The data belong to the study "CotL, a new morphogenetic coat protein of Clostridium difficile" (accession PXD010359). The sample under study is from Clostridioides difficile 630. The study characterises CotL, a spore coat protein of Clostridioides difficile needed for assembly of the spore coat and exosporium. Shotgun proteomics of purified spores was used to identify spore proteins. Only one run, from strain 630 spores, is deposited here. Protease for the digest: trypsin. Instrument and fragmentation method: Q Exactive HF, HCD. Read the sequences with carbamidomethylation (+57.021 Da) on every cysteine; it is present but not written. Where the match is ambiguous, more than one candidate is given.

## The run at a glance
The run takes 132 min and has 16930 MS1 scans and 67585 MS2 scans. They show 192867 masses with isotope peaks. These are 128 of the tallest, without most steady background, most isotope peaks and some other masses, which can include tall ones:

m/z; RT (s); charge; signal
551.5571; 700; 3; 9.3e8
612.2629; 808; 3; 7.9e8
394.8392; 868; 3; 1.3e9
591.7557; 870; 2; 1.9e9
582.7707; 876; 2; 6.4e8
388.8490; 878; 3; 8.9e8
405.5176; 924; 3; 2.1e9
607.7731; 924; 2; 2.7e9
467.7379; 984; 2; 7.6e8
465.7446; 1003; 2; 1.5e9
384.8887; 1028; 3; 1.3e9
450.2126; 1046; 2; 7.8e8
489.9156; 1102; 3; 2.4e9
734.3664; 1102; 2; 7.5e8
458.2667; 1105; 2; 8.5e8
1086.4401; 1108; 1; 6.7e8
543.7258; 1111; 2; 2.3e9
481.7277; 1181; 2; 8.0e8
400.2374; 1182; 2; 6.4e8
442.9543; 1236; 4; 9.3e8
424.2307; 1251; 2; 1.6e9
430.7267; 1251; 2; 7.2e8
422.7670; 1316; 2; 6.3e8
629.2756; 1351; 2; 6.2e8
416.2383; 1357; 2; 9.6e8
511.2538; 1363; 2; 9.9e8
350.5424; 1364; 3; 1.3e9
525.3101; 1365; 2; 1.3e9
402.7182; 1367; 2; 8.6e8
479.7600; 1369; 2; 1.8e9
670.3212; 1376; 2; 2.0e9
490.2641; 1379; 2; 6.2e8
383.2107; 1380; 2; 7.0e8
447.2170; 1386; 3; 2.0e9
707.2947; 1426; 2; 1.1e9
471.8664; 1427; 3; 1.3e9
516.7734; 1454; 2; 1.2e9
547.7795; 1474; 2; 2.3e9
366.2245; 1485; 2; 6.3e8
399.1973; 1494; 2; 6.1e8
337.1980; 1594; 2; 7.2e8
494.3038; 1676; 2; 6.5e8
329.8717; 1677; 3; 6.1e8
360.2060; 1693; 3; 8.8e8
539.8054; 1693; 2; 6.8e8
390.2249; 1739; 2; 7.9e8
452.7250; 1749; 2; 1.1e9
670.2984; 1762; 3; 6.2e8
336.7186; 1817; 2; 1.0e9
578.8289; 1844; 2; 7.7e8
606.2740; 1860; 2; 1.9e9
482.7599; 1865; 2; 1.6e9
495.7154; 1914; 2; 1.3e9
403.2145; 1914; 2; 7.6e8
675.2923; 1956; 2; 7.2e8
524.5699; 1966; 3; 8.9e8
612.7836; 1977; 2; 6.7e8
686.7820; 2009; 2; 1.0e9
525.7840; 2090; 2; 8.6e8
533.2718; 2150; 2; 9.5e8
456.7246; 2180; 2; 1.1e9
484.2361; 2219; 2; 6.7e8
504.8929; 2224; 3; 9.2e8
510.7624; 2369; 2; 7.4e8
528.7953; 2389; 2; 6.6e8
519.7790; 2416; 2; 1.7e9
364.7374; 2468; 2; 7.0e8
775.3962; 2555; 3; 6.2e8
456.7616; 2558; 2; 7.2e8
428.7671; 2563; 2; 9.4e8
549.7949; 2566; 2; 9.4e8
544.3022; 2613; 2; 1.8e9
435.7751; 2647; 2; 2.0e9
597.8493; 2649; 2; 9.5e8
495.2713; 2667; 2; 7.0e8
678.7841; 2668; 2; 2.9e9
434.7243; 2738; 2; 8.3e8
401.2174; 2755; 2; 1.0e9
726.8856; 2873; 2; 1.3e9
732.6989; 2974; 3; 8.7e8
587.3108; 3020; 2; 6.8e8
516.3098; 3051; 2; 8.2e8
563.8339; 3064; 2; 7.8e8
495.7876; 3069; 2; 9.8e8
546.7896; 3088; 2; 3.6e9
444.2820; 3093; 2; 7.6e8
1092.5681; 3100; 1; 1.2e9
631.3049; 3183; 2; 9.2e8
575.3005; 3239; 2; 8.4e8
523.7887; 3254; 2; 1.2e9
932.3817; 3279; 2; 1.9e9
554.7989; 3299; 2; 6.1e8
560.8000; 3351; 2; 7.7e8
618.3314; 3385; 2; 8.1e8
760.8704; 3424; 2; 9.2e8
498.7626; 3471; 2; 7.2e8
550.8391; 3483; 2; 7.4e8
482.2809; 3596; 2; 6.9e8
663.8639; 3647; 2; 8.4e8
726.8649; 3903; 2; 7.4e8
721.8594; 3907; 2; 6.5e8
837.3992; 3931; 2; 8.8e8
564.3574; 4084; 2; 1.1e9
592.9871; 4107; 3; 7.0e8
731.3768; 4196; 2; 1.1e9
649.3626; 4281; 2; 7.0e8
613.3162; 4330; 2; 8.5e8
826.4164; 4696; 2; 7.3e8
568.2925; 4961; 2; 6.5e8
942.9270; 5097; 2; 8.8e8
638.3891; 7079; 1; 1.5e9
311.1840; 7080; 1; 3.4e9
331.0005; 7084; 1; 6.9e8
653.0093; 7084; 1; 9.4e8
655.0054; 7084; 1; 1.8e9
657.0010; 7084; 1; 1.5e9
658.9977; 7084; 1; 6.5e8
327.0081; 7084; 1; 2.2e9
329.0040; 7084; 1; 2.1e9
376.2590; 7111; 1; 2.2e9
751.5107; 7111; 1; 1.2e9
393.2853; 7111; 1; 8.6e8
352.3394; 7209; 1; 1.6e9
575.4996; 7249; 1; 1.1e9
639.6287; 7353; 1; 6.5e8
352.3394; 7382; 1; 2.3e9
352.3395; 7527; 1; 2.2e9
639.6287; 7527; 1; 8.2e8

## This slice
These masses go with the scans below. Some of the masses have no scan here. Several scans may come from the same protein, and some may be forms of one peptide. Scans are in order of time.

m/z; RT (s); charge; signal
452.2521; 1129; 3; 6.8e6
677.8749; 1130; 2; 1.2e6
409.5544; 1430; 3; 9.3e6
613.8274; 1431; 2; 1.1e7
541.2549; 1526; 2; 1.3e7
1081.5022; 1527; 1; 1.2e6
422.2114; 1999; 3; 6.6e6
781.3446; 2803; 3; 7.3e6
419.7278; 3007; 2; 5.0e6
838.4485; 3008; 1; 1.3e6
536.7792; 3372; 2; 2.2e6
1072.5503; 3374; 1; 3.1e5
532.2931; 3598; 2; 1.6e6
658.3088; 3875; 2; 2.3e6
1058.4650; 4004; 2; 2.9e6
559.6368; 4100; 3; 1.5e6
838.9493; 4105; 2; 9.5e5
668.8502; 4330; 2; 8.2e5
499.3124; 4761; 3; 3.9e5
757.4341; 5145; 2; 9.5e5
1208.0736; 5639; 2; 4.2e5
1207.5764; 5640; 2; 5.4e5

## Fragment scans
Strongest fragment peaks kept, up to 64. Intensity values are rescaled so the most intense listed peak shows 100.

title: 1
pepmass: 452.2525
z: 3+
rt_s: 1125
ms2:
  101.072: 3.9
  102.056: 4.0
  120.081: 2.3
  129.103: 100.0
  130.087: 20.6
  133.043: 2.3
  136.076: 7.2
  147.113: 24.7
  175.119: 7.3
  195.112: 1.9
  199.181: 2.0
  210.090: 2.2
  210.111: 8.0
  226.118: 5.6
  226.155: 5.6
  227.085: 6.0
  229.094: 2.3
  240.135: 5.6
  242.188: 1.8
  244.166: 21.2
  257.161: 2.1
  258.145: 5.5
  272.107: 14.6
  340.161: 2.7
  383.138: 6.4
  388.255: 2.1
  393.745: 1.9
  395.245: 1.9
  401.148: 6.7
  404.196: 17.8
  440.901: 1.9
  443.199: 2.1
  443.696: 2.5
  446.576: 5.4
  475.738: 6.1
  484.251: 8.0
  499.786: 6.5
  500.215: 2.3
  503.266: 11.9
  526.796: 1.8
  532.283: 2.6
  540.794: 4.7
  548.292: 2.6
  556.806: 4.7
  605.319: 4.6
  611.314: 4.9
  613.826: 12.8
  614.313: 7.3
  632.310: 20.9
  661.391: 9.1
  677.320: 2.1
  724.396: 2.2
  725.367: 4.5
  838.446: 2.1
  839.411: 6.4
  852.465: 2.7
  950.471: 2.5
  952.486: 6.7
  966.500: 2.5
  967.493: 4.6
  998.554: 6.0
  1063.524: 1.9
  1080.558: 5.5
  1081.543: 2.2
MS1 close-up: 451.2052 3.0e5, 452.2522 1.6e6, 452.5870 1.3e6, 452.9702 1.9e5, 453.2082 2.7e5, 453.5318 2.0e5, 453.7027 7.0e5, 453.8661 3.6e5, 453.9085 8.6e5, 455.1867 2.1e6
Possible identities: {"KNNPDRIELQK": "99%"}
Protein: Large ribosomal subunit protein bL33 (rpmG, Q18CE3)
Assigned peaks:
129.103 y1-H2O
147.113 y1
130.087 y1-NH3
613.826 y10++
484.251 b8++
499.786 y8++
475.738 b8-NH3++
998.554 y8
226.118 b2-NH3
258.145 y2-NH3
446.576 p-NH3+++
611.314 int. PDRIE
556.806 y9++
540.794 b9++
967.493 b8
605.319 y10-NH3++
725.367 b6
102.056 immonium E
101.072 immonium Q
340.161 b3-NH3
548.292 y9-NH3++
532.283 b9-NH3++
950.471 b8-NH3
724.396 int. PDRIEL
838.446 b7
388.255 y3
257.161 y2-H2O
393.745 y6++

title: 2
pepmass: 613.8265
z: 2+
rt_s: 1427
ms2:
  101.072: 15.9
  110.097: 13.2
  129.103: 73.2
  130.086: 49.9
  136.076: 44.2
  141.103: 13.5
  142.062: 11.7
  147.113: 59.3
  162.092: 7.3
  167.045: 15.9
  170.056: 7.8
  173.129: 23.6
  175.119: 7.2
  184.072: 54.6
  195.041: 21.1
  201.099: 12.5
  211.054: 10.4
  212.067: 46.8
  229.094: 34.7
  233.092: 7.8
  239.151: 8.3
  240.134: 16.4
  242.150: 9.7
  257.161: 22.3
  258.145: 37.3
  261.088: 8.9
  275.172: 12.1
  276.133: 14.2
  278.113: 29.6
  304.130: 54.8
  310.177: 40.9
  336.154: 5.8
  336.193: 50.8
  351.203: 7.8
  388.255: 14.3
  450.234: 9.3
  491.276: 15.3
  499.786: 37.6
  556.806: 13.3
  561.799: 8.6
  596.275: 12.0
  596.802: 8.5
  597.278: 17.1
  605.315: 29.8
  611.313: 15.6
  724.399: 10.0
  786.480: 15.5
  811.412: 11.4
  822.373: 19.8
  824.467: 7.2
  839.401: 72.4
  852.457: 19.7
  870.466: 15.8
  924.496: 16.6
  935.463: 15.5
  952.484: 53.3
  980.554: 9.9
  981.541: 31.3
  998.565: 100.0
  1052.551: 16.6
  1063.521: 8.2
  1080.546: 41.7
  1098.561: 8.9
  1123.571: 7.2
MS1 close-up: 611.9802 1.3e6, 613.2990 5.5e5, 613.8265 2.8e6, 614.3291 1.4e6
Against scan 1, the neutral mass is about 128.10 Da lighter. The peaks in common include that scan's y1, y3, y8, y8++ and y9++. Moved by the same mass: that scan's b6 to 597.278 (b5 here), b8 to 839.401 (b7 here).
Possible identities: {"NNPDRIELQK": "99%"}
Protein: Large ribosomal subunit protein bL33 (rpmG, Q18CE3)
Assigned peaks:
998.565 y8
129.103 y1-H2O
839.401 b7
147.113 y1
952.484 b8
130.086 y1-NH3
212.067 b2-NH3
1080.546 b9
499.786 y8++
258.145 y2-NH3
229.094 b2
981.541 y8-NH3
605.315 p-NH3++
257.161 y2-H2O
822.373 b7-NH3
597.278 b5
1052.551 a9
924.496 a8
101.072 immonium Q
611.313 int. PDRIE
786.480 y6
935.463 b8-NH3
491.276 y8-NH3++
388.255 y3
556.806 y9++
201.099 a2
275.172 y2
811.412 a7
724.399 int. PDRIEL
980.554 y8-H2O
242.150 int. LQ
1063.521 b9-NH3

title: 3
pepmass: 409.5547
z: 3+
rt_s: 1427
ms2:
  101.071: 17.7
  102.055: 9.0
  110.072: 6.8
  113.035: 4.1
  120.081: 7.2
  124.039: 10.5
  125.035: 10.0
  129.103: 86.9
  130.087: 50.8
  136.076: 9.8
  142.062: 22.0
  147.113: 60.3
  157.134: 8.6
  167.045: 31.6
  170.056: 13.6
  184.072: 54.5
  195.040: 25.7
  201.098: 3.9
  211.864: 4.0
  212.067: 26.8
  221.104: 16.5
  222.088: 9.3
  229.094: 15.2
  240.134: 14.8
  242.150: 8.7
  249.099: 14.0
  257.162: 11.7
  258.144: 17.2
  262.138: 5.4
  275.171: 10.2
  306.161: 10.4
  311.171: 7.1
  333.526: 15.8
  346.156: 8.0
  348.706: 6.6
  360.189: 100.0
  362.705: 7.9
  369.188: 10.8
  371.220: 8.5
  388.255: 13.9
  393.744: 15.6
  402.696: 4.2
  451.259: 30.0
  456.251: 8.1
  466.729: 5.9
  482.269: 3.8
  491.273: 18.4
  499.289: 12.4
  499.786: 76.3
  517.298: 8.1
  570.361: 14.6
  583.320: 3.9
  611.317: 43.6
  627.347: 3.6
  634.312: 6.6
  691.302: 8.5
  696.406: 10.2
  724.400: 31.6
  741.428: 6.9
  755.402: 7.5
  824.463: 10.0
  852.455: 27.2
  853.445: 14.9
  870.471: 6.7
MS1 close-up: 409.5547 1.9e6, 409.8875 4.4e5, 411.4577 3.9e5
Same neutral mass as scan 2, at another charge and at about the same time. Recurring here: scan 2's b2, y1, y2, y3 and y8++.
Possible identities: {"NNPDRIELQK": "99%"}
Protein: Large ribosomal subunit protein bL33 (rpmG, Q18CE3)
Assigned peaks:
129.103 y1-H2O
499.786 y8++
147.113 y1
130.087 y1-NH3
611.317 int. PDRIE
724.400 int. PDRIEL
451.259 y7++
212.067 b2-NH3
491.273 y8-NH3++
101.071 immonium Q
258.144 y2-NH3
333.526 y8+++
393.744 y6++
229.094 b2
388.255 y3
499.289 y4-H2O
257.162 y2-H2O
369.188 int. PDR
275.171 y2
102.055 immonium E
517.298 y4
201.098 a2
482.269 int. PDRI

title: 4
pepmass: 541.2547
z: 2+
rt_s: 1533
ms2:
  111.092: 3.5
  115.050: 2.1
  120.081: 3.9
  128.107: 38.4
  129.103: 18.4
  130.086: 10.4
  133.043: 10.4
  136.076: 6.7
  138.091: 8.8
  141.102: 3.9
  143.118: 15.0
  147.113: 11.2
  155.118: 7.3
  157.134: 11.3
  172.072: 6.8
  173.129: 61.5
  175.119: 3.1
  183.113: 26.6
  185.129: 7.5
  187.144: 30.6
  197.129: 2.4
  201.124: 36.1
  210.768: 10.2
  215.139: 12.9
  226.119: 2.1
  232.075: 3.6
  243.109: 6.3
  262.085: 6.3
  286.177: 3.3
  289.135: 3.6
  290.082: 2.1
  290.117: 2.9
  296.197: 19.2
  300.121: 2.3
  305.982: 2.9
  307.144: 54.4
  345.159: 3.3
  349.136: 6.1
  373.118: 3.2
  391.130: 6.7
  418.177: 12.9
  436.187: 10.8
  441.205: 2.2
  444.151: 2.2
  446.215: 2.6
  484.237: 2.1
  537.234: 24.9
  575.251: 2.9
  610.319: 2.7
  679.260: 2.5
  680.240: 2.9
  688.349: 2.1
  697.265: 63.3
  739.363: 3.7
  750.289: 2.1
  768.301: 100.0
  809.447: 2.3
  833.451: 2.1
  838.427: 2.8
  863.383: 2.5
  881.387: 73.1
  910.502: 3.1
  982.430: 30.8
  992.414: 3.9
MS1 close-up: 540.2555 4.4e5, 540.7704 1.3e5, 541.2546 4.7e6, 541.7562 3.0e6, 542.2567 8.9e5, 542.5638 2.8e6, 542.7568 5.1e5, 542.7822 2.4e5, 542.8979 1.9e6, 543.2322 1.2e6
Possible identities: {"VTLACTECK": "99%"}
Protein: Large ribosomal subunit protein bL33 (rpmG, Q18CE3)
Assigned peaks:
768.301 y6
881.387 y7
697.265 y5
173.129 a2
307.144 y2
201.124 b2
982.430 y8
187.144 int. TL-CO
183.113 b2-H2O
537.234 y4
296.197 b3-H2O
129.103 y1-H2O
215.139 int. TL
418.177 y3-H2O
157.134 int. LA-CO
147.113 y1
436.187 y3
130.086 y1-NH3
133.043 immonium C(cam)
185.129 int. LA
391.130 int. CTE
262.085 int. CT
349.136 y5++
289.135 y2-H2O
232.075 int. AC
286.177 int. TLA
345.159 int. LAC
373.118 int. CTE-H2O
290.117 y2-NH3
680.240 y5-NH3
679.260 y5-H2O
863.383 y7-H2O
197.129 int. TL-H2O
290.082 int. EC
750.289 y6-H2O

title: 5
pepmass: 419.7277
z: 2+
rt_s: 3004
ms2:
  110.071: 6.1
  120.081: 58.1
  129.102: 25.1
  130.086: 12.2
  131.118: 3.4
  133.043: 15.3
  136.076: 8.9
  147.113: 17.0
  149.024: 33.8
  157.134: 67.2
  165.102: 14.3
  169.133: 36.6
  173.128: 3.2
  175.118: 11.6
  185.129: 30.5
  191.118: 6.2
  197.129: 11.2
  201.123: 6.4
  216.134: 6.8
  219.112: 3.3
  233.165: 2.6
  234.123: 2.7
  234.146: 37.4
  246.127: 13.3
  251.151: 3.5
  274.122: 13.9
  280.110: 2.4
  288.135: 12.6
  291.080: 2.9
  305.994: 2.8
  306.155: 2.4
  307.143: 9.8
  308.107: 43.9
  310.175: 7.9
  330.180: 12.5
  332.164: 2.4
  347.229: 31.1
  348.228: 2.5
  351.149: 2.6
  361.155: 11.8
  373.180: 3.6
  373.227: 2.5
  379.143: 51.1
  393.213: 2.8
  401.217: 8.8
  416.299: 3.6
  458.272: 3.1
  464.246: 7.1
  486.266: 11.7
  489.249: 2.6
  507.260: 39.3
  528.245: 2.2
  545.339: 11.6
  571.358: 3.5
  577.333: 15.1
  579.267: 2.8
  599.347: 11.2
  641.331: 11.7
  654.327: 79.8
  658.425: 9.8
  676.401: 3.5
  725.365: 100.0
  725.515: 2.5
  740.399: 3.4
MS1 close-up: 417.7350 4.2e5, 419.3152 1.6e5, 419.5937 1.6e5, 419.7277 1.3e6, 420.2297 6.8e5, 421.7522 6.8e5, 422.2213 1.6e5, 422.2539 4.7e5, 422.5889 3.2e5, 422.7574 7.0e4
Possible identities: {"IAFCISK": "99%"}
Protein: Uncharacterized protein (CD630_03100, Q18D55)
Assigned peaks:
725.365 y6
654.327 y5
157.134 a2
120.081 immonium F
379.143 int. AFC
308.107 int. FC
507.260 y4
234.146 y2
347.229 y3
185.129 b2
129.102 y1-H2O
147.113 y1
133.043 immonium C(cam)
274.122 int. CI
246.127 int. CI-CO
130.086 y1-NH3
361.155 int. CIS
216.134 y2-H2O
201.123 int. IS
191.118 int. AF-CO
219.112 int. AF
173.128 int. IS-CO
489.249 y4-H2O
280.110 int. FC-CO

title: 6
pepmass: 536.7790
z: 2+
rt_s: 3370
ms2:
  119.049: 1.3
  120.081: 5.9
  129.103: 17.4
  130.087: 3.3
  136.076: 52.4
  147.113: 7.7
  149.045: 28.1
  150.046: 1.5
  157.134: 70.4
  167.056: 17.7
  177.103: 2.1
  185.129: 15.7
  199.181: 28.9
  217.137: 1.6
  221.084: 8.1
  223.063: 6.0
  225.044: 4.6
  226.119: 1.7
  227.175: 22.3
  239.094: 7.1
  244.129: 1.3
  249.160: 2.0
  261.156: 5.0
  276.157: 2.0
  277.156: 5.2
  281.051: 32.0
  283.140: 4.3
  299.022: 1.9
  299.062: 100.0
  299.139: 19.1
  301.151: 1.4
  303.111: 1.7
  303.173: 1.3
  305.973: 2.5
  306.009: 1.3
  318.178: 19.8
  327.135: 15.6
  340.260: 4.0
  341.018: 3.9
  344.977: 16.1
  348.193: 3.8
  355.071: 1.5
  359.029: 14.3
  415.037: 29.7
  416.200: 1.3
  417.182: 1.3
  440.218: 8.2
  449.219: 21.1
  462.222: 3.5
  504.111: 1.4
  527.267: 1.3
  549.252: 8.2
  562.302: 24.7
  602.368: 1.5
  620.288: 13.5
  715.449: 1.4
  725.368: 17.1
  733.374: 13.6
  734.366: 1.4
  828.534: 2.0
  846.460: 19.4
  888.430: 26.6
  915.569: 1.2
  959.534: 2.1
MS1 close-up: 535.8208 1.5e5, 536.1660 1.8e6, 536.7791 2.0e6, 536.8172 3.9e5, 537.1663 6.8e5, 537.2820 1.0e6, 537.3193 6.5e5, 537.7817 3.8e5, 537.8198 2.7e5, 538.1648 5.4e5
Possible identities: {"AIYYLMGNK": "99%"}
Protein: Uncharacterized protein (CD630_03100, Q18D55)
Assigned peaks:
157.134 a2
136.076 immonium Y
888.430 y7
562.302 y5
449.219 y4
318.178 y3
129.103 y1-H2O
725.368 y6
185.129 b2
440.218 int. IYY
147.113 y1
261.156 y2
348.193 b3
130.087 y1-NH3
303.111 int. MGN
301.151 y3-NH3
244.129 y2-NH3

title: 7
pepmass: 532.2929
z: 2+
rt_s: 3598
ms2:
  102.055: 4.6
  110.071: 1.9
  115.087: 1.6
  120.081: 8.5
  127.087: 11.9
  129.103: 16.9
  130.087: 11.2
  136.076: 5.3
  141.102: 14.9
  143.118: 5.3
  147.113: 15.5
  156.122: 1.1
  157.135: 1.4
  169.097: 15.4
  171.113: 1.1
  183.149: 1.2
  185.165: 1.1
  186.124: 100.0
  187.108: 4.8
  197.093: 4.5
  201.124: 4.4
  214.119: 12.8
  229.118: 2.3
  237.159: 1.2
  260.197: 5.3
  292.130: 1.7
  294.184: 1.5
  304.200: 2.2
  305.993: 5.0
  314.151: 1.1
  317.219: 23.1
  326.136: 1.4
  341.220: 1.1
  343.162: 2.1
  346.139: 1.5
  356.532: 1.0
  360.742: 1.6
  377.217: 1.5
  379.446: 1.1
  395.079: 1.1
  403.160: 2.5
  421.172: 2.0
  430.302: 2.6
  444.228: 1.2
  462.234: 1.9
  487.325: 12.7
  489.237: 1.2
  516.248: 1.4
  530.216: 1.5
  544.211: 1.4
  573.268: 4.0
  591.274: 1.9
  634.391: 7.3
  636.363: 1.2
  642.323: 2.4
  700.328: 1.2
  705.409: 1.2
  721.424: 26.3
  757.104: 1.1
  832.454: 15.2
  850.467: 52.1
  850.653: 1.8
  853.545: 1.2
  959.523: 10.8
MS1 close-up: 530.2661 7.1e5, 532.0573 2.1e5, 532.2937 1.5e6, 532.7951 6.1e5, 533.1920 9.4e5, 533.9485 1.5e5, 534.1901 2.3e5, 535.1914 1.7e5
Possible identities: {"NVESFGIGIK": "99%"}
Protein: histidine kinase (CD630_27210, Q183F6)
Assigned peaks:
186.124 a2
850.467 y8
721.424 y7
317.219 y3
129.103 y1-H2O
147.113 y1
832.454 y8-H2O
214.119 b2
487.325 y5
130.087 y1-NH3
120.081 immonium F
634.391 y6
143.118 int. GI-CO
260.197 y2
102.055 immonium E
197.093 b2-NH3
201.124 int. VE-CO
430.302 y4
229.118 int. VE
343.162 b3
421.172 int. ESFG
292.130 int. SFG
326.136 b3-NH3
341.220 int. GIGI
171.113 int. GI

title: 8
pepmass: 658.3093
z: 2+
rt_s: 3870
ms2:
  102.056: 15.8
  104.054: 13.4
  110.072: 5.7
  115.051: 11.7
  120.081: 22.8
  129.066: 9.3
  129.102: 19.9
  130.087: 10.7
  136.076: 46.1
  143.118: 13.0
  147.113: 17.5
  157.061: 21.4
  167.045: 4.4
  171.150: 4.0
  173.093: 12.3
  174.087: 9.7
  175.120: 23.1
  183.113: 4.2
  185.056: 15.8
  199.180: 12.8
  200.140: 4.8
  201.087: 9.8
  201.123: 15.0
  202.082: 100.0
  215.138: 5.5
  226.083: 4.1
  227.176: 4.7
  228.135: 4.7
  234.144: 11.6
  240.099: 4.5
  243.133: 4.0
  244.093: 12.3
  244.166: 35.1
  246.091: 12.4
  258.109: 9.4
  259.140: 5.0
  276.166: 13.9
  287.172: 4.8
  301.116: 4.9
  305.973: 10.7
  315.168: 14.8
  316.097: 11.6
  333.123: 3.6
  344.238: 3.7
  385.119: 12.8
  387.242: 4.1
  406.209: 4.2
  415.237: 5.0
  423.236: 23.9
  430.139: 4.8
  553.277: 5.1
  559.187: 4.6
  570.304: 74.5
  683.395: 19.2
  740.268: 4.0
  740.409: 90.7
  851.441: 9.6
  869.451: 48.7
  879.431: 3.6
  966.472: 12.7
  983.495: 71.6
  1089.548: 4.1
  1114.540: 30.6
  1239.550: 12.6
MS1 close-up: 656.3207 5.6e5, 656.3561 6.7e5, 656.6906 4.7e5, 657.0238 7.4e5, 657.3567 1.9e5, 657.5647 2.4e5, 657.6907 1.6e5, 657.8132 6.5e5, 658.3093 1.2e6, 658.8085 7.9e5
Possible identities: {"SNMNEGIFFTR": "99%"}
Protein: Uncharacterized protein (CD630_03100, Q18D55)
Assigned peaks:
202.082 b2
740.409 y6
570.304 y4
983.495 y8
869.451 y7
1114.540 y9
423.236 y3
175.120 y1
120.081 immonium F
683.395 y5
102.056 immonium E
185.056 b2-NH3
276.166 y2
104.054 immonium M
966.472 y8-NH3
246.091 int. NM
244.093 int. NE
316.097 b3-NH3
174.087 a2
851.441 y7-H2O
553.277 y4-NH3
259.140 y2-NH3
301.116 int. NEG
430.139 b4-NH3
559.187 b5-NH3
406.209 y3-NH3
226.083 int. NE-H2O
333.123 b3

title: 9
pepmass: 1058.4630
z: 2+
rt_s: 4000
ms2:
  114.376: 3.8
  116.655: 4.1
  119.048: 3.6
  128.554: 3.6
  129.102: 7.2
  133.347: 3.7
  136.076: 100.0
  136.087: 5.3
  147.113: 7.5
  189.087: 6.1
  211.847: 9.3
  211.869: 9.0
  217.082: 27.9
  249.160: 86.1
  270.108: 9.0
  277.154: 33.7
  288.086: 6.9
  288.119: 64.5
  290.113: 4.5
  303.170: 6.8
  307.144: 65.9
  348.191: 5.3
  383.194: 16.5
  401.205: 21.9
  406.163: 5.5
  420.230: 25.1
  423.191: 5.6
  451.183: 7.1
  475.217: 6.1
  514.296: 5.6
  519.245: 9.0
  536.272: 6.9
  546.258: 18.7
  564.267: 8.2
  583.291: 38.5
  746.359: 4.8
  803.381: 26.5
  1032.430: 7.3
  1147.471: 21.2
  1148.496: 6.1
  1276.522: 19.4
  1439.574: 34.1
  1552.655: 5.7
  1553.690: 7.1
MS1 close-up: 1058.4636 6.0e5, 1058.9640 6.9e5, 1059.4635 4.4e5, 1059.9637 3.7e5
Possible identities: {"YISEALYEDNDGYYICK": "99%"}
Protein: Uncharacterized protein (CD630_03100, Q18D55)
Assigned peaks:
136.076 immonium Y
249.160 a2
307.144 y2
288.119 int. SEA
583.291 y4
1439.574 y11
277.154 b2
217.082 int. SE
803.381 y6
420.230 y3
401.205 int. ISEA
1147.471 y9
1276.522 y10
546.258 b5-H2O
270.108 int. SEA-H2O
564.267 b5
147.113 y1
1032.430 y8
129.102 y1-H2O
536.272 a5
475.217 b4-H2O
189.087 int. SE-CO
1552.655 y12
348.191 int. ALY
746.359 y5
290.113 y2-NH3

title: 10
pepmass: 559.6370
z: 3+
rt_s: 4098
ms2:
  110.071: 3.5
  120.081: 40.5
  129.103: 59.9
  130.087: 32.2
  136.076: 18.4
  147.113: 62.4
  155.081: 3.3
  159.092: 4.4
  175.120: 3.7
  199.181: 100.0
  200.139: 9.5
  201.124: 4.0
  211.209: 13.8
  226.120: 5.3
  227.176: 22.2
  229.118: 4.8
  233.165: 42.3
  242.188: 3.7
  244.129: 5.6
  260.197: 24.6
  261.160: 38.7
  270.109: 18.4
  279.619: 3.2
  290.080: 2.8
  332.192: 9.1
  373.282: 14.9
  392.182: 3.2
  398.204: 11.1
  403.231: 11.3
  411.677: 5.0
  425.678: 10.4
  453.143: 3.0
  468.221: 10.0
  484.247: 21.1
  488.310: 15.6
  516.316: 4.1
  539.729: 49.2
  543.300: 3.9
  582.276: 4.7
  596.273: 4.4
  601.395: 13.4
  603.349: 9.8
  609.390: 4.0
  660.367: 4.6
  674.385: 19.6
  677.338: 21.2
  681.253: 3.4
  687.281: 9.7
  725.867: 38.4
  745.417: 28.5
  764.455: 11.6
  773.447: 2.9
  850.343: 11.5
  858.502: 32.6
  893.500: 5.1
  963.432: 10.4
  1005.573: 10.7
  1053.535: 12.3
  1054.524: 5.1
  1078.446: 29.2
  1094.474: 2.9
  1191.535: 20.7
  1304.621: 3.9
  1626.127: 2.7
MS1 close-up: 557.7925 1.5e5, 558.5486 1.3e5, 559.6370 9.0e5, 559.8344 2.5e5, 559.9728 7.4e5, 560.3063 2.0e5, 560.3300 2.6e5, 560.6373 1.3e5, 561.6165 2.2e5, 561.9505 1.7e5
Possible identities: {"LLPGDKCEYIDIIK": "99%"}
Protein: Uncharacterized protein (CD630_03100, Q18D55)
Assigned peaks:
199.181 a2
147.113 y1
129.103 y1-H2O
725.867 y12++
130.087 y1-NH3
260.197 y2
227.176 b2
677.338 y11++
484.247 y12+++
270.109 int. PGD
136.076 immonium Y
488.310 y4
373.282 y3
601.395 y5
1053.535 y8
764.455 y6
398.204 int. PGDK
687.281 int. PGDKCE
893.500 y7
1304.621 b11
242.188 y2-H2O
392.182 int. YID
453.143 int. CEY
Likely also present: IFLAASLAANK, charge 2, m/z 559.83; its peaks: b2 261.160, y3 332.192, y4 403.231, b5 516.316, b6 603.349, y7 674.385, y8 745.417, y9 858.502, y10 1005.573

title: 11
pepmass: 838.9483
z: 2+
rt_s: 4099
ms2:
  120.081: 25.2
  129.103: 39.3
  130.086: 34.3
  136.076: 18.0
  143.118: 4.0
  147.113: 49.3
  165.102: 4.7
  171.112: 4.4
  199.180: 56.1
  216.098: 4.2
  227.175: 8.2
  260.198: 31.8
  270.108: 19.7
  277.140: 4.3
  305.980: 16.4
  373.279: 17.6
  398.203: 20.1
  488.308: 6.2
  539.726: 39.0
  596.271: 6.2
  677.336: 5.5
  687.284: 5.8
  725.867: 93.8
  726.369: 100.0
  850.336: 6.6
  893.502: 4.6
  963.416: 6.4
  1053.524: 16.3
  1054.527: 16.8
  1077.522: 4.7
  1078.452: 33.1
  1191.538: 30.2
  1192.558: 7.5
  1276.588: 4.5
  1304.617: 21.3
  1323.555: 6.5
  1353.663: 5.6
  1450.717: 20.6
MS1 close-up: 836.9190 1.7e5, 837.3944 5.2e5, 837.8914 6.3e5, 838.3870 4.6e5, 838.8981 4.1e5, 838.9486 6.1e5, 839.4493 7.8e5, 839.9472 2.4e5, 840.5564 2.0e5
The same neutral mass as scan 10, at another charge and at about the same time. Recurring here: scan 10's y1, y2, y3, y4, y7, y8, y11++ and y12++.
Possible identities: {"LLPGDKCEYIDIIK": "99%"}
Protein: Uncharacterized protein (CD630_03100, Q18D55)
Assigned peaks:
726.369 y12++ isotope
725.867 y12++
199.180 a2
147.113 y1
129.103 y1-H2O
130.086 y1-NH3
260.198 y2
1304.617 b11
1450.717 y12
398.203 int. PGDK
270.108 int. PGD
136.076 immonium Y
373.279 y3
1054.527 y8 isotope
1053.524 y8
227.175 b2
488.308 y4
1353.663 y11
677.336 y11++
893.502 y7

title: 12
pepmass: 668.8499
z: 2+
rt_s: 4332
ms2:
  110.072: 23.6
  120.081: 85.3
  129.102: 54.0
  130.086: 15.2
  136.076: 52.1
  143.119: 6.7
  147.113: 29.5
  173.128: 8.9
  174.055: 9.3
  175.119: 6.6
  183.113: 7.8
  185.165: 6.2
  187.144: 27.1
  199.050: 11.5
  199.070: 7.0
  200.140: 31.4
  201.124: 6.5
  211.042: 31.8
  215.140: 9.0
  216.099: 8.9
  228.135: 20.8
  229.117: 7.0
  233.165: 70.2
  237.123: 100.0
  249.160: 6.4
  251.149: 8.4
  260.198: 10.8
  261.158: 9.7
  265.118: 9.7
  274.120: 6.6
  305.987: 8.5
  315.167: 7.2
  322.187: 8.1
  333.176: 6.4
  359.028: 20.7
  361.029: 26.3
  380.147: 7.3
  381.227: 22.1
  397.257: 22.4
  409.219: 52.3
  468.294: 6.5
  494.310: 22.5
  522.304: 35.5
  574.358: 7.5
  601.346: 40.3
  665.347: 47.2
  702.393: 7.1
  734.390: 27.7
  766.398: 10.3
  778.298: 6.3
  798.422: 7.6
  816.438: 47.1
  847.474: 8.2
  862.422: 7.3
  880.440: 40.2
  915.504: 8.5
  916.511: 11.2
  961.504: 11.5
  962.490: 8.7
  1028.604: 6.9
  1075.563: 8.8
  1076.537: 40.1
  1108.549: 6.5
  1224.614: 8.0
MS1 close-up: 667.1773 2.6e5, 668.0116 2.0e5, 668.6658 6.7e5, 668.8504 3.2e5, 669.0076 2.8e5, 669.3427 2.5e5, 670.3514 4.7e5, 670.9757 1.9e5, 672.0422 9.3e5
Possible identities: {"IFDNLCSNIIK": "98%"}
Protein: histidine kinase (CD630_27210, Q183F6)
Assigned peaks:
120.081 immonium F
233.165 a2
129.102 y1-H2O
1076.537 y9
147.113 y1
734.390 y6
130.086 y1-NH3
961.504 y8
260.198 y2
261.158 b2
847.474 y7
574.358 y5
315.167 int. SNI

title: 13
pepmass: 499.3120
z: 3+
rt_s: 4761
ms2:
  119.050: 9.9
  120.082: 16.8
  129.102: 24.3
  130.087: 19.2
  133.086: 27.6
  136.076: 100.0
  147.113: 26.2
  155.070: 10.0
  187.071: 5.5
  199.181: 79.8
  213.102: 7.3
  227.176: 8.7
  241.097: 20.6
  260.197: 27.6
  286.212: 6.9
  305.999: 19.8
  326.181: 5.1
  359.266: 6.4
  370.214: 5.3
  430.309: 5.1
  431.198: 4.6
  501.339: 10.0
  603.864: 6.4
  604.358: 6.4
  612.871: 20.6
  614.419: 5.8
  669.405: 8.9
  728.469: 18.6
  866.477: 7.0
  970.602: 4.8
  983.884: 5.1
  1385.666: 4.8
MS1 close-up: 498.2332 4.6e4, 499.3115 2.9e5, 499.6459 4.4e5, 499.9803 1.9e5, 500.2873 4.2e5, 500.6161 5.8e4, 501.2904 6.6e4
Possible identities: unidentified

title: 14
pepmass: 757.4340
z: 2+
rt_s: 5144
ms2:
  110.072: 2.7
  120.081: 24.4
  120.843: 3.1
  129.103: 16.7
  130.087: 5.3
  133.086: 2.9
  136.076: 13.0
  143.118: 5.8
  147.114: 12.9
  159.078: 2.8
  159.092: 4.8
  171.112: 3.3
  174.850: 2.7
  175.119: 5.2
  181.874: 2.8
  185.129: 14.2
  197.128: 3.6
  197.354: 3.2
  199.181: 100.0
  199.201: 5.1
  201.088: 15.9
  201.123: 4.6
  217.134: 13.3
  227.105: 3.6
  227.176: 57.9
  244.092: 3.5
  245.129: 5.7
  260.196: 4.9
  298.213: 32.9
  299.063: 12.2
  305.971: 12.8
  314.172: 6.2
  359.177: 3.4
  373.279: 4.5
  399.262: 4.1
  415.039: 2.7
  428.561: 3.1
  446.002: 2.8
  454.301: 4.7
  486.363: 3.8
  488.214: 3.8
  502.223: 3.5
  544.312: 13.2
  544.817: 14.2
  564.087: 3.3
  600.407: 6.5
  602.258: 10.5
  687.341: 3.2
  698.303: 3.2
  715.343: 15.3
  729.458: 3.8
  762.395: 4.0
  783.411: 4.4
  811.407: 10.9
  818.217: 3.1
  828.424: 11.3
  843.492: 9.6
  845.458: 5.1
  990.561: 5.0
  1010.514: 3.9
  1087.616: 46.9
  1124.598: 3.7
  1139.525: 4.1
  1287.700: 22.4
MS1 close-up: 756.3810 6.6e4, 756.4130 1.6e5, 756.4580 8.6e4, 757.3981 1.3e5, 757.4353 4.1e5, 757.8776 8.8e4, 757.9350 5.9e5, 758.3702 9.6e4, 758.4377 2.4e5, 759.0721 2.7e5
Possible identities: {"IIAEPFNENILLK": "99%"}
Protein: Transcriptional regulator, GntR family (CD630_11690, Q18B28)
Assigned peaks:
199.181 a2
227.176 b2
1087.616 y9
298.213 b3
120.081 immonium F
1287.700 y11
129.103 y1-H2O
201.088 int. AE
715.343 int. PFNENI
544.817 y9++ isotope
185.129 int. IA
217.134 int. PF-CO
544.312 y9++
147.114 y1
602.258 int. PFNEN
843.492 y7
600.407 y5
314.172 int. IAE
245.129 int. PF
130.087 y1-NH3
990.561 y8
260.196 y2
454.301 int. NILL
373.279 y3
729.458 y6
488.214 int. EPFN
486.363 y4
244.092 int. NE

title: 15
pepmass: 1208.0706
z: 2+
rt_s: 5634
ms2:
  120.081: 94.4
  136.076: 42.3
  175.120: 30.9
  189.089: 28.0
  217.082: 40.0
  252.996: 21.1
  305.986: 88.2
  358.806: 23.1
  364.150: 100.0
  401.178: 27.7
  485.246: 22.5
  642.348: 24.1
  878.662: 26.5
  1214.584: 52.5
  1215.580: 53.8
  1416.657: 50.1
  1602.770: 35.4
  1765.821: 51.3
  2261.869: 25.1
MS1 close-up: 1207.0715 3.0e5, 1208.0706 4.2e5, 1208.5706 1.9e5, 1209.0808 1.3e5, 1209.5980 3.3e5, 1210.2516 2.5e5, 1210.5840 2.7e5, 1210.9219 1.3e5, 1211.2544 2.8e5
Possible identities: {"SEFVSVYSVN(deam)SPEEFAGVFYR isolated at M+1": "75%", "something unlisted": "25%"}
Protein: Uncharacterized protein (CD630_03100, Q18D55), if the peptide is right
Assigned peaks:
364.150 b3
120.081 immonium F
1215.580 y10 isotope
1214.584 y10
1765.821 y15
1416.657 y12
136.076 immonium Y
217.082 b2
1602.770 y14
175.120 y1
189.089 a2
485.246 y3

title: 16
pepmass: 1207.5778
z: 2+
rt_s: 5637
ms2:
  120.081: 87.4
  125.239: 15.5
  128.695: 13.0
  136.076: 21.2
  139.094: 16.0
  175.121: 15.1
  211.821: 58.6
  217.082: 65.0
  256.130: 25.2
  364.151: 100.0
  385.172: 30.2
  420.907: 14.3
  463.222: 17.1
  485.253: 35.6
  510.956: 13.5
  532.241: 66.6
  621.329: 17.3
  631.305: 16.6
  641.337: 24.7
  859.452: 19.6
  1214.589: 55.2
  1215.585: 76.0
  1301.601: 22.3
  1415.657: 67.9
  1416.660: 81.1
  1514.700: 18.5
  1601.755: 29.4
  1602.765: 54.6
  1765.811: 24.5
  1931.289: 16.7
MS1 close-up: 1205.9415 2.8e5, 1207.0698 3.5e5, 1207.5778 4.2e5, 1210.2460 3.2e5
Possible identities: {"SEFVSVYSVNSPEEFAGVFYR isolated at M+1": "85%", "SEFVSVYSVN(deam)SPEEFAGVFYR": "10%"}
Deamidation and a 13C precursor both add about 1 Da.
Protein: Uncharacterized protein (CD630_03100, Q18D55)
Assigned peaks for the leading candidate:
364.151 b3
120.081 immonium F
1416.660 y12 isotope
1215.585 y10 isotope
1415.657 y12
532.241 b5-H2O
217.082 b2
1214.589 y10
1602.765 y14 isotope
485.253 y3
1601.755 y14
641.337 y5
1301.601 y11
136.076 immonium Y
859.452 y7
1514.700 y13
463.222 b4
631.305 b6-H2O
175.121 y1

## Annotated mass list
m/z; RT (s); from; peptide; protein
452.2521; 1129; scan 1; KNNPDRIELQK; rpmG
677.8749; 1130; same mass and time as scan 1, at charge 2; KNNPDRIELQK; rpmG
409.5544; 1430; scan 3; NNPDRIELQK; rpmG
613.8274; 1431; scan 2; NNPDRIELQK; rpmG
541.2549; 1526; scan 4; VTLACTECK; rpmG
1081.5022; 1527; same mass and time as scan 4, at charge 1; VTLACTECK; rpmG
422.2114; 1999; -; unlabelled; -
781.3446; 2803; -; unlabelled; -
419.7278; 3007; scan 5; IAFCISK; Uncharacterized protein (Q18D55)
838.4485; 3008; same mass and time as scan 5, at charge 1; IAFCISK; Uncharacterized protein (Q18D55)
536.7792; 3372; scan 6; AIYYLMGNK; Uncharacterized protein (Q18D55)
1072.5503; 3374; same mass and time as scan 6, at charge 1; AIYYLMGNK; Uncharacterized protein (Q18D55)
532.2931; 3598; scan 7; NVESFGIGIK; histidine kinase (Q183F6)
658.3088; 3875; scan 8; SNMNEGIFFTR; Uncharacterized protein (Q18D55)
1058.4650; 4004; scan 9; YISEALYEDNDGYYICK; Uncharacterized protein (Q18D55)
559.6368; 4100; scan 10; LLPGDKCEYIDIIK; Uncharacterized protein (Q18D55)
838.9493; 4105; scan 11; LLPGDKCEYIDIIK; Uncharacterized protein (Q18D55)
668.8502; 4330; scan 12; IFDNLCSNIIK; histidine kinase (Q183F6)
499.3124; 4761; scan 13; unlabelled; -
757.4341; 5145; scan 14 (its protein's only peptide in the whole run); IIAEPFNENILLK; Transcriptional regulator, GntR family (Q18B28) (rests on one peptide)
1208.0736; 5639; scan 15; SEFVSVYSVN(deam)SPEEFAGVFYR isolated at M+1 (uncertain); Uncharacterized protein (Q18D55), if the peptide is right
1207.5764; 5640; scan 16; SEFVSVYSVNSPEEFAGVFYR isolated at M+1; Uncharacterized protein (Q18D55)

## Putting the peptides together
- Scans 1, 2, 3 and 4: 3 peptides of Large ribosomal subunit protein bL33 (rpmG, Q18CE3). These scans cover residues 5-13 and 24-34 of its 49 residues.
- Scans 5, 6, 8, 9, 10, 11 and 16: 6 peptides of Uncharacterized protein (CD630_03100, Q18D55). These scans cover residues 98-111, 186-209, 240-260, 268-278 and 299-307 of its 362 residues. Scan 15 may belong here too.
- Scans 7 and 12: 2 peptides of histidine kinase (CD630_27210, Q183F6). These scans cover residues 355-365 and 398-407 of its 440 residues.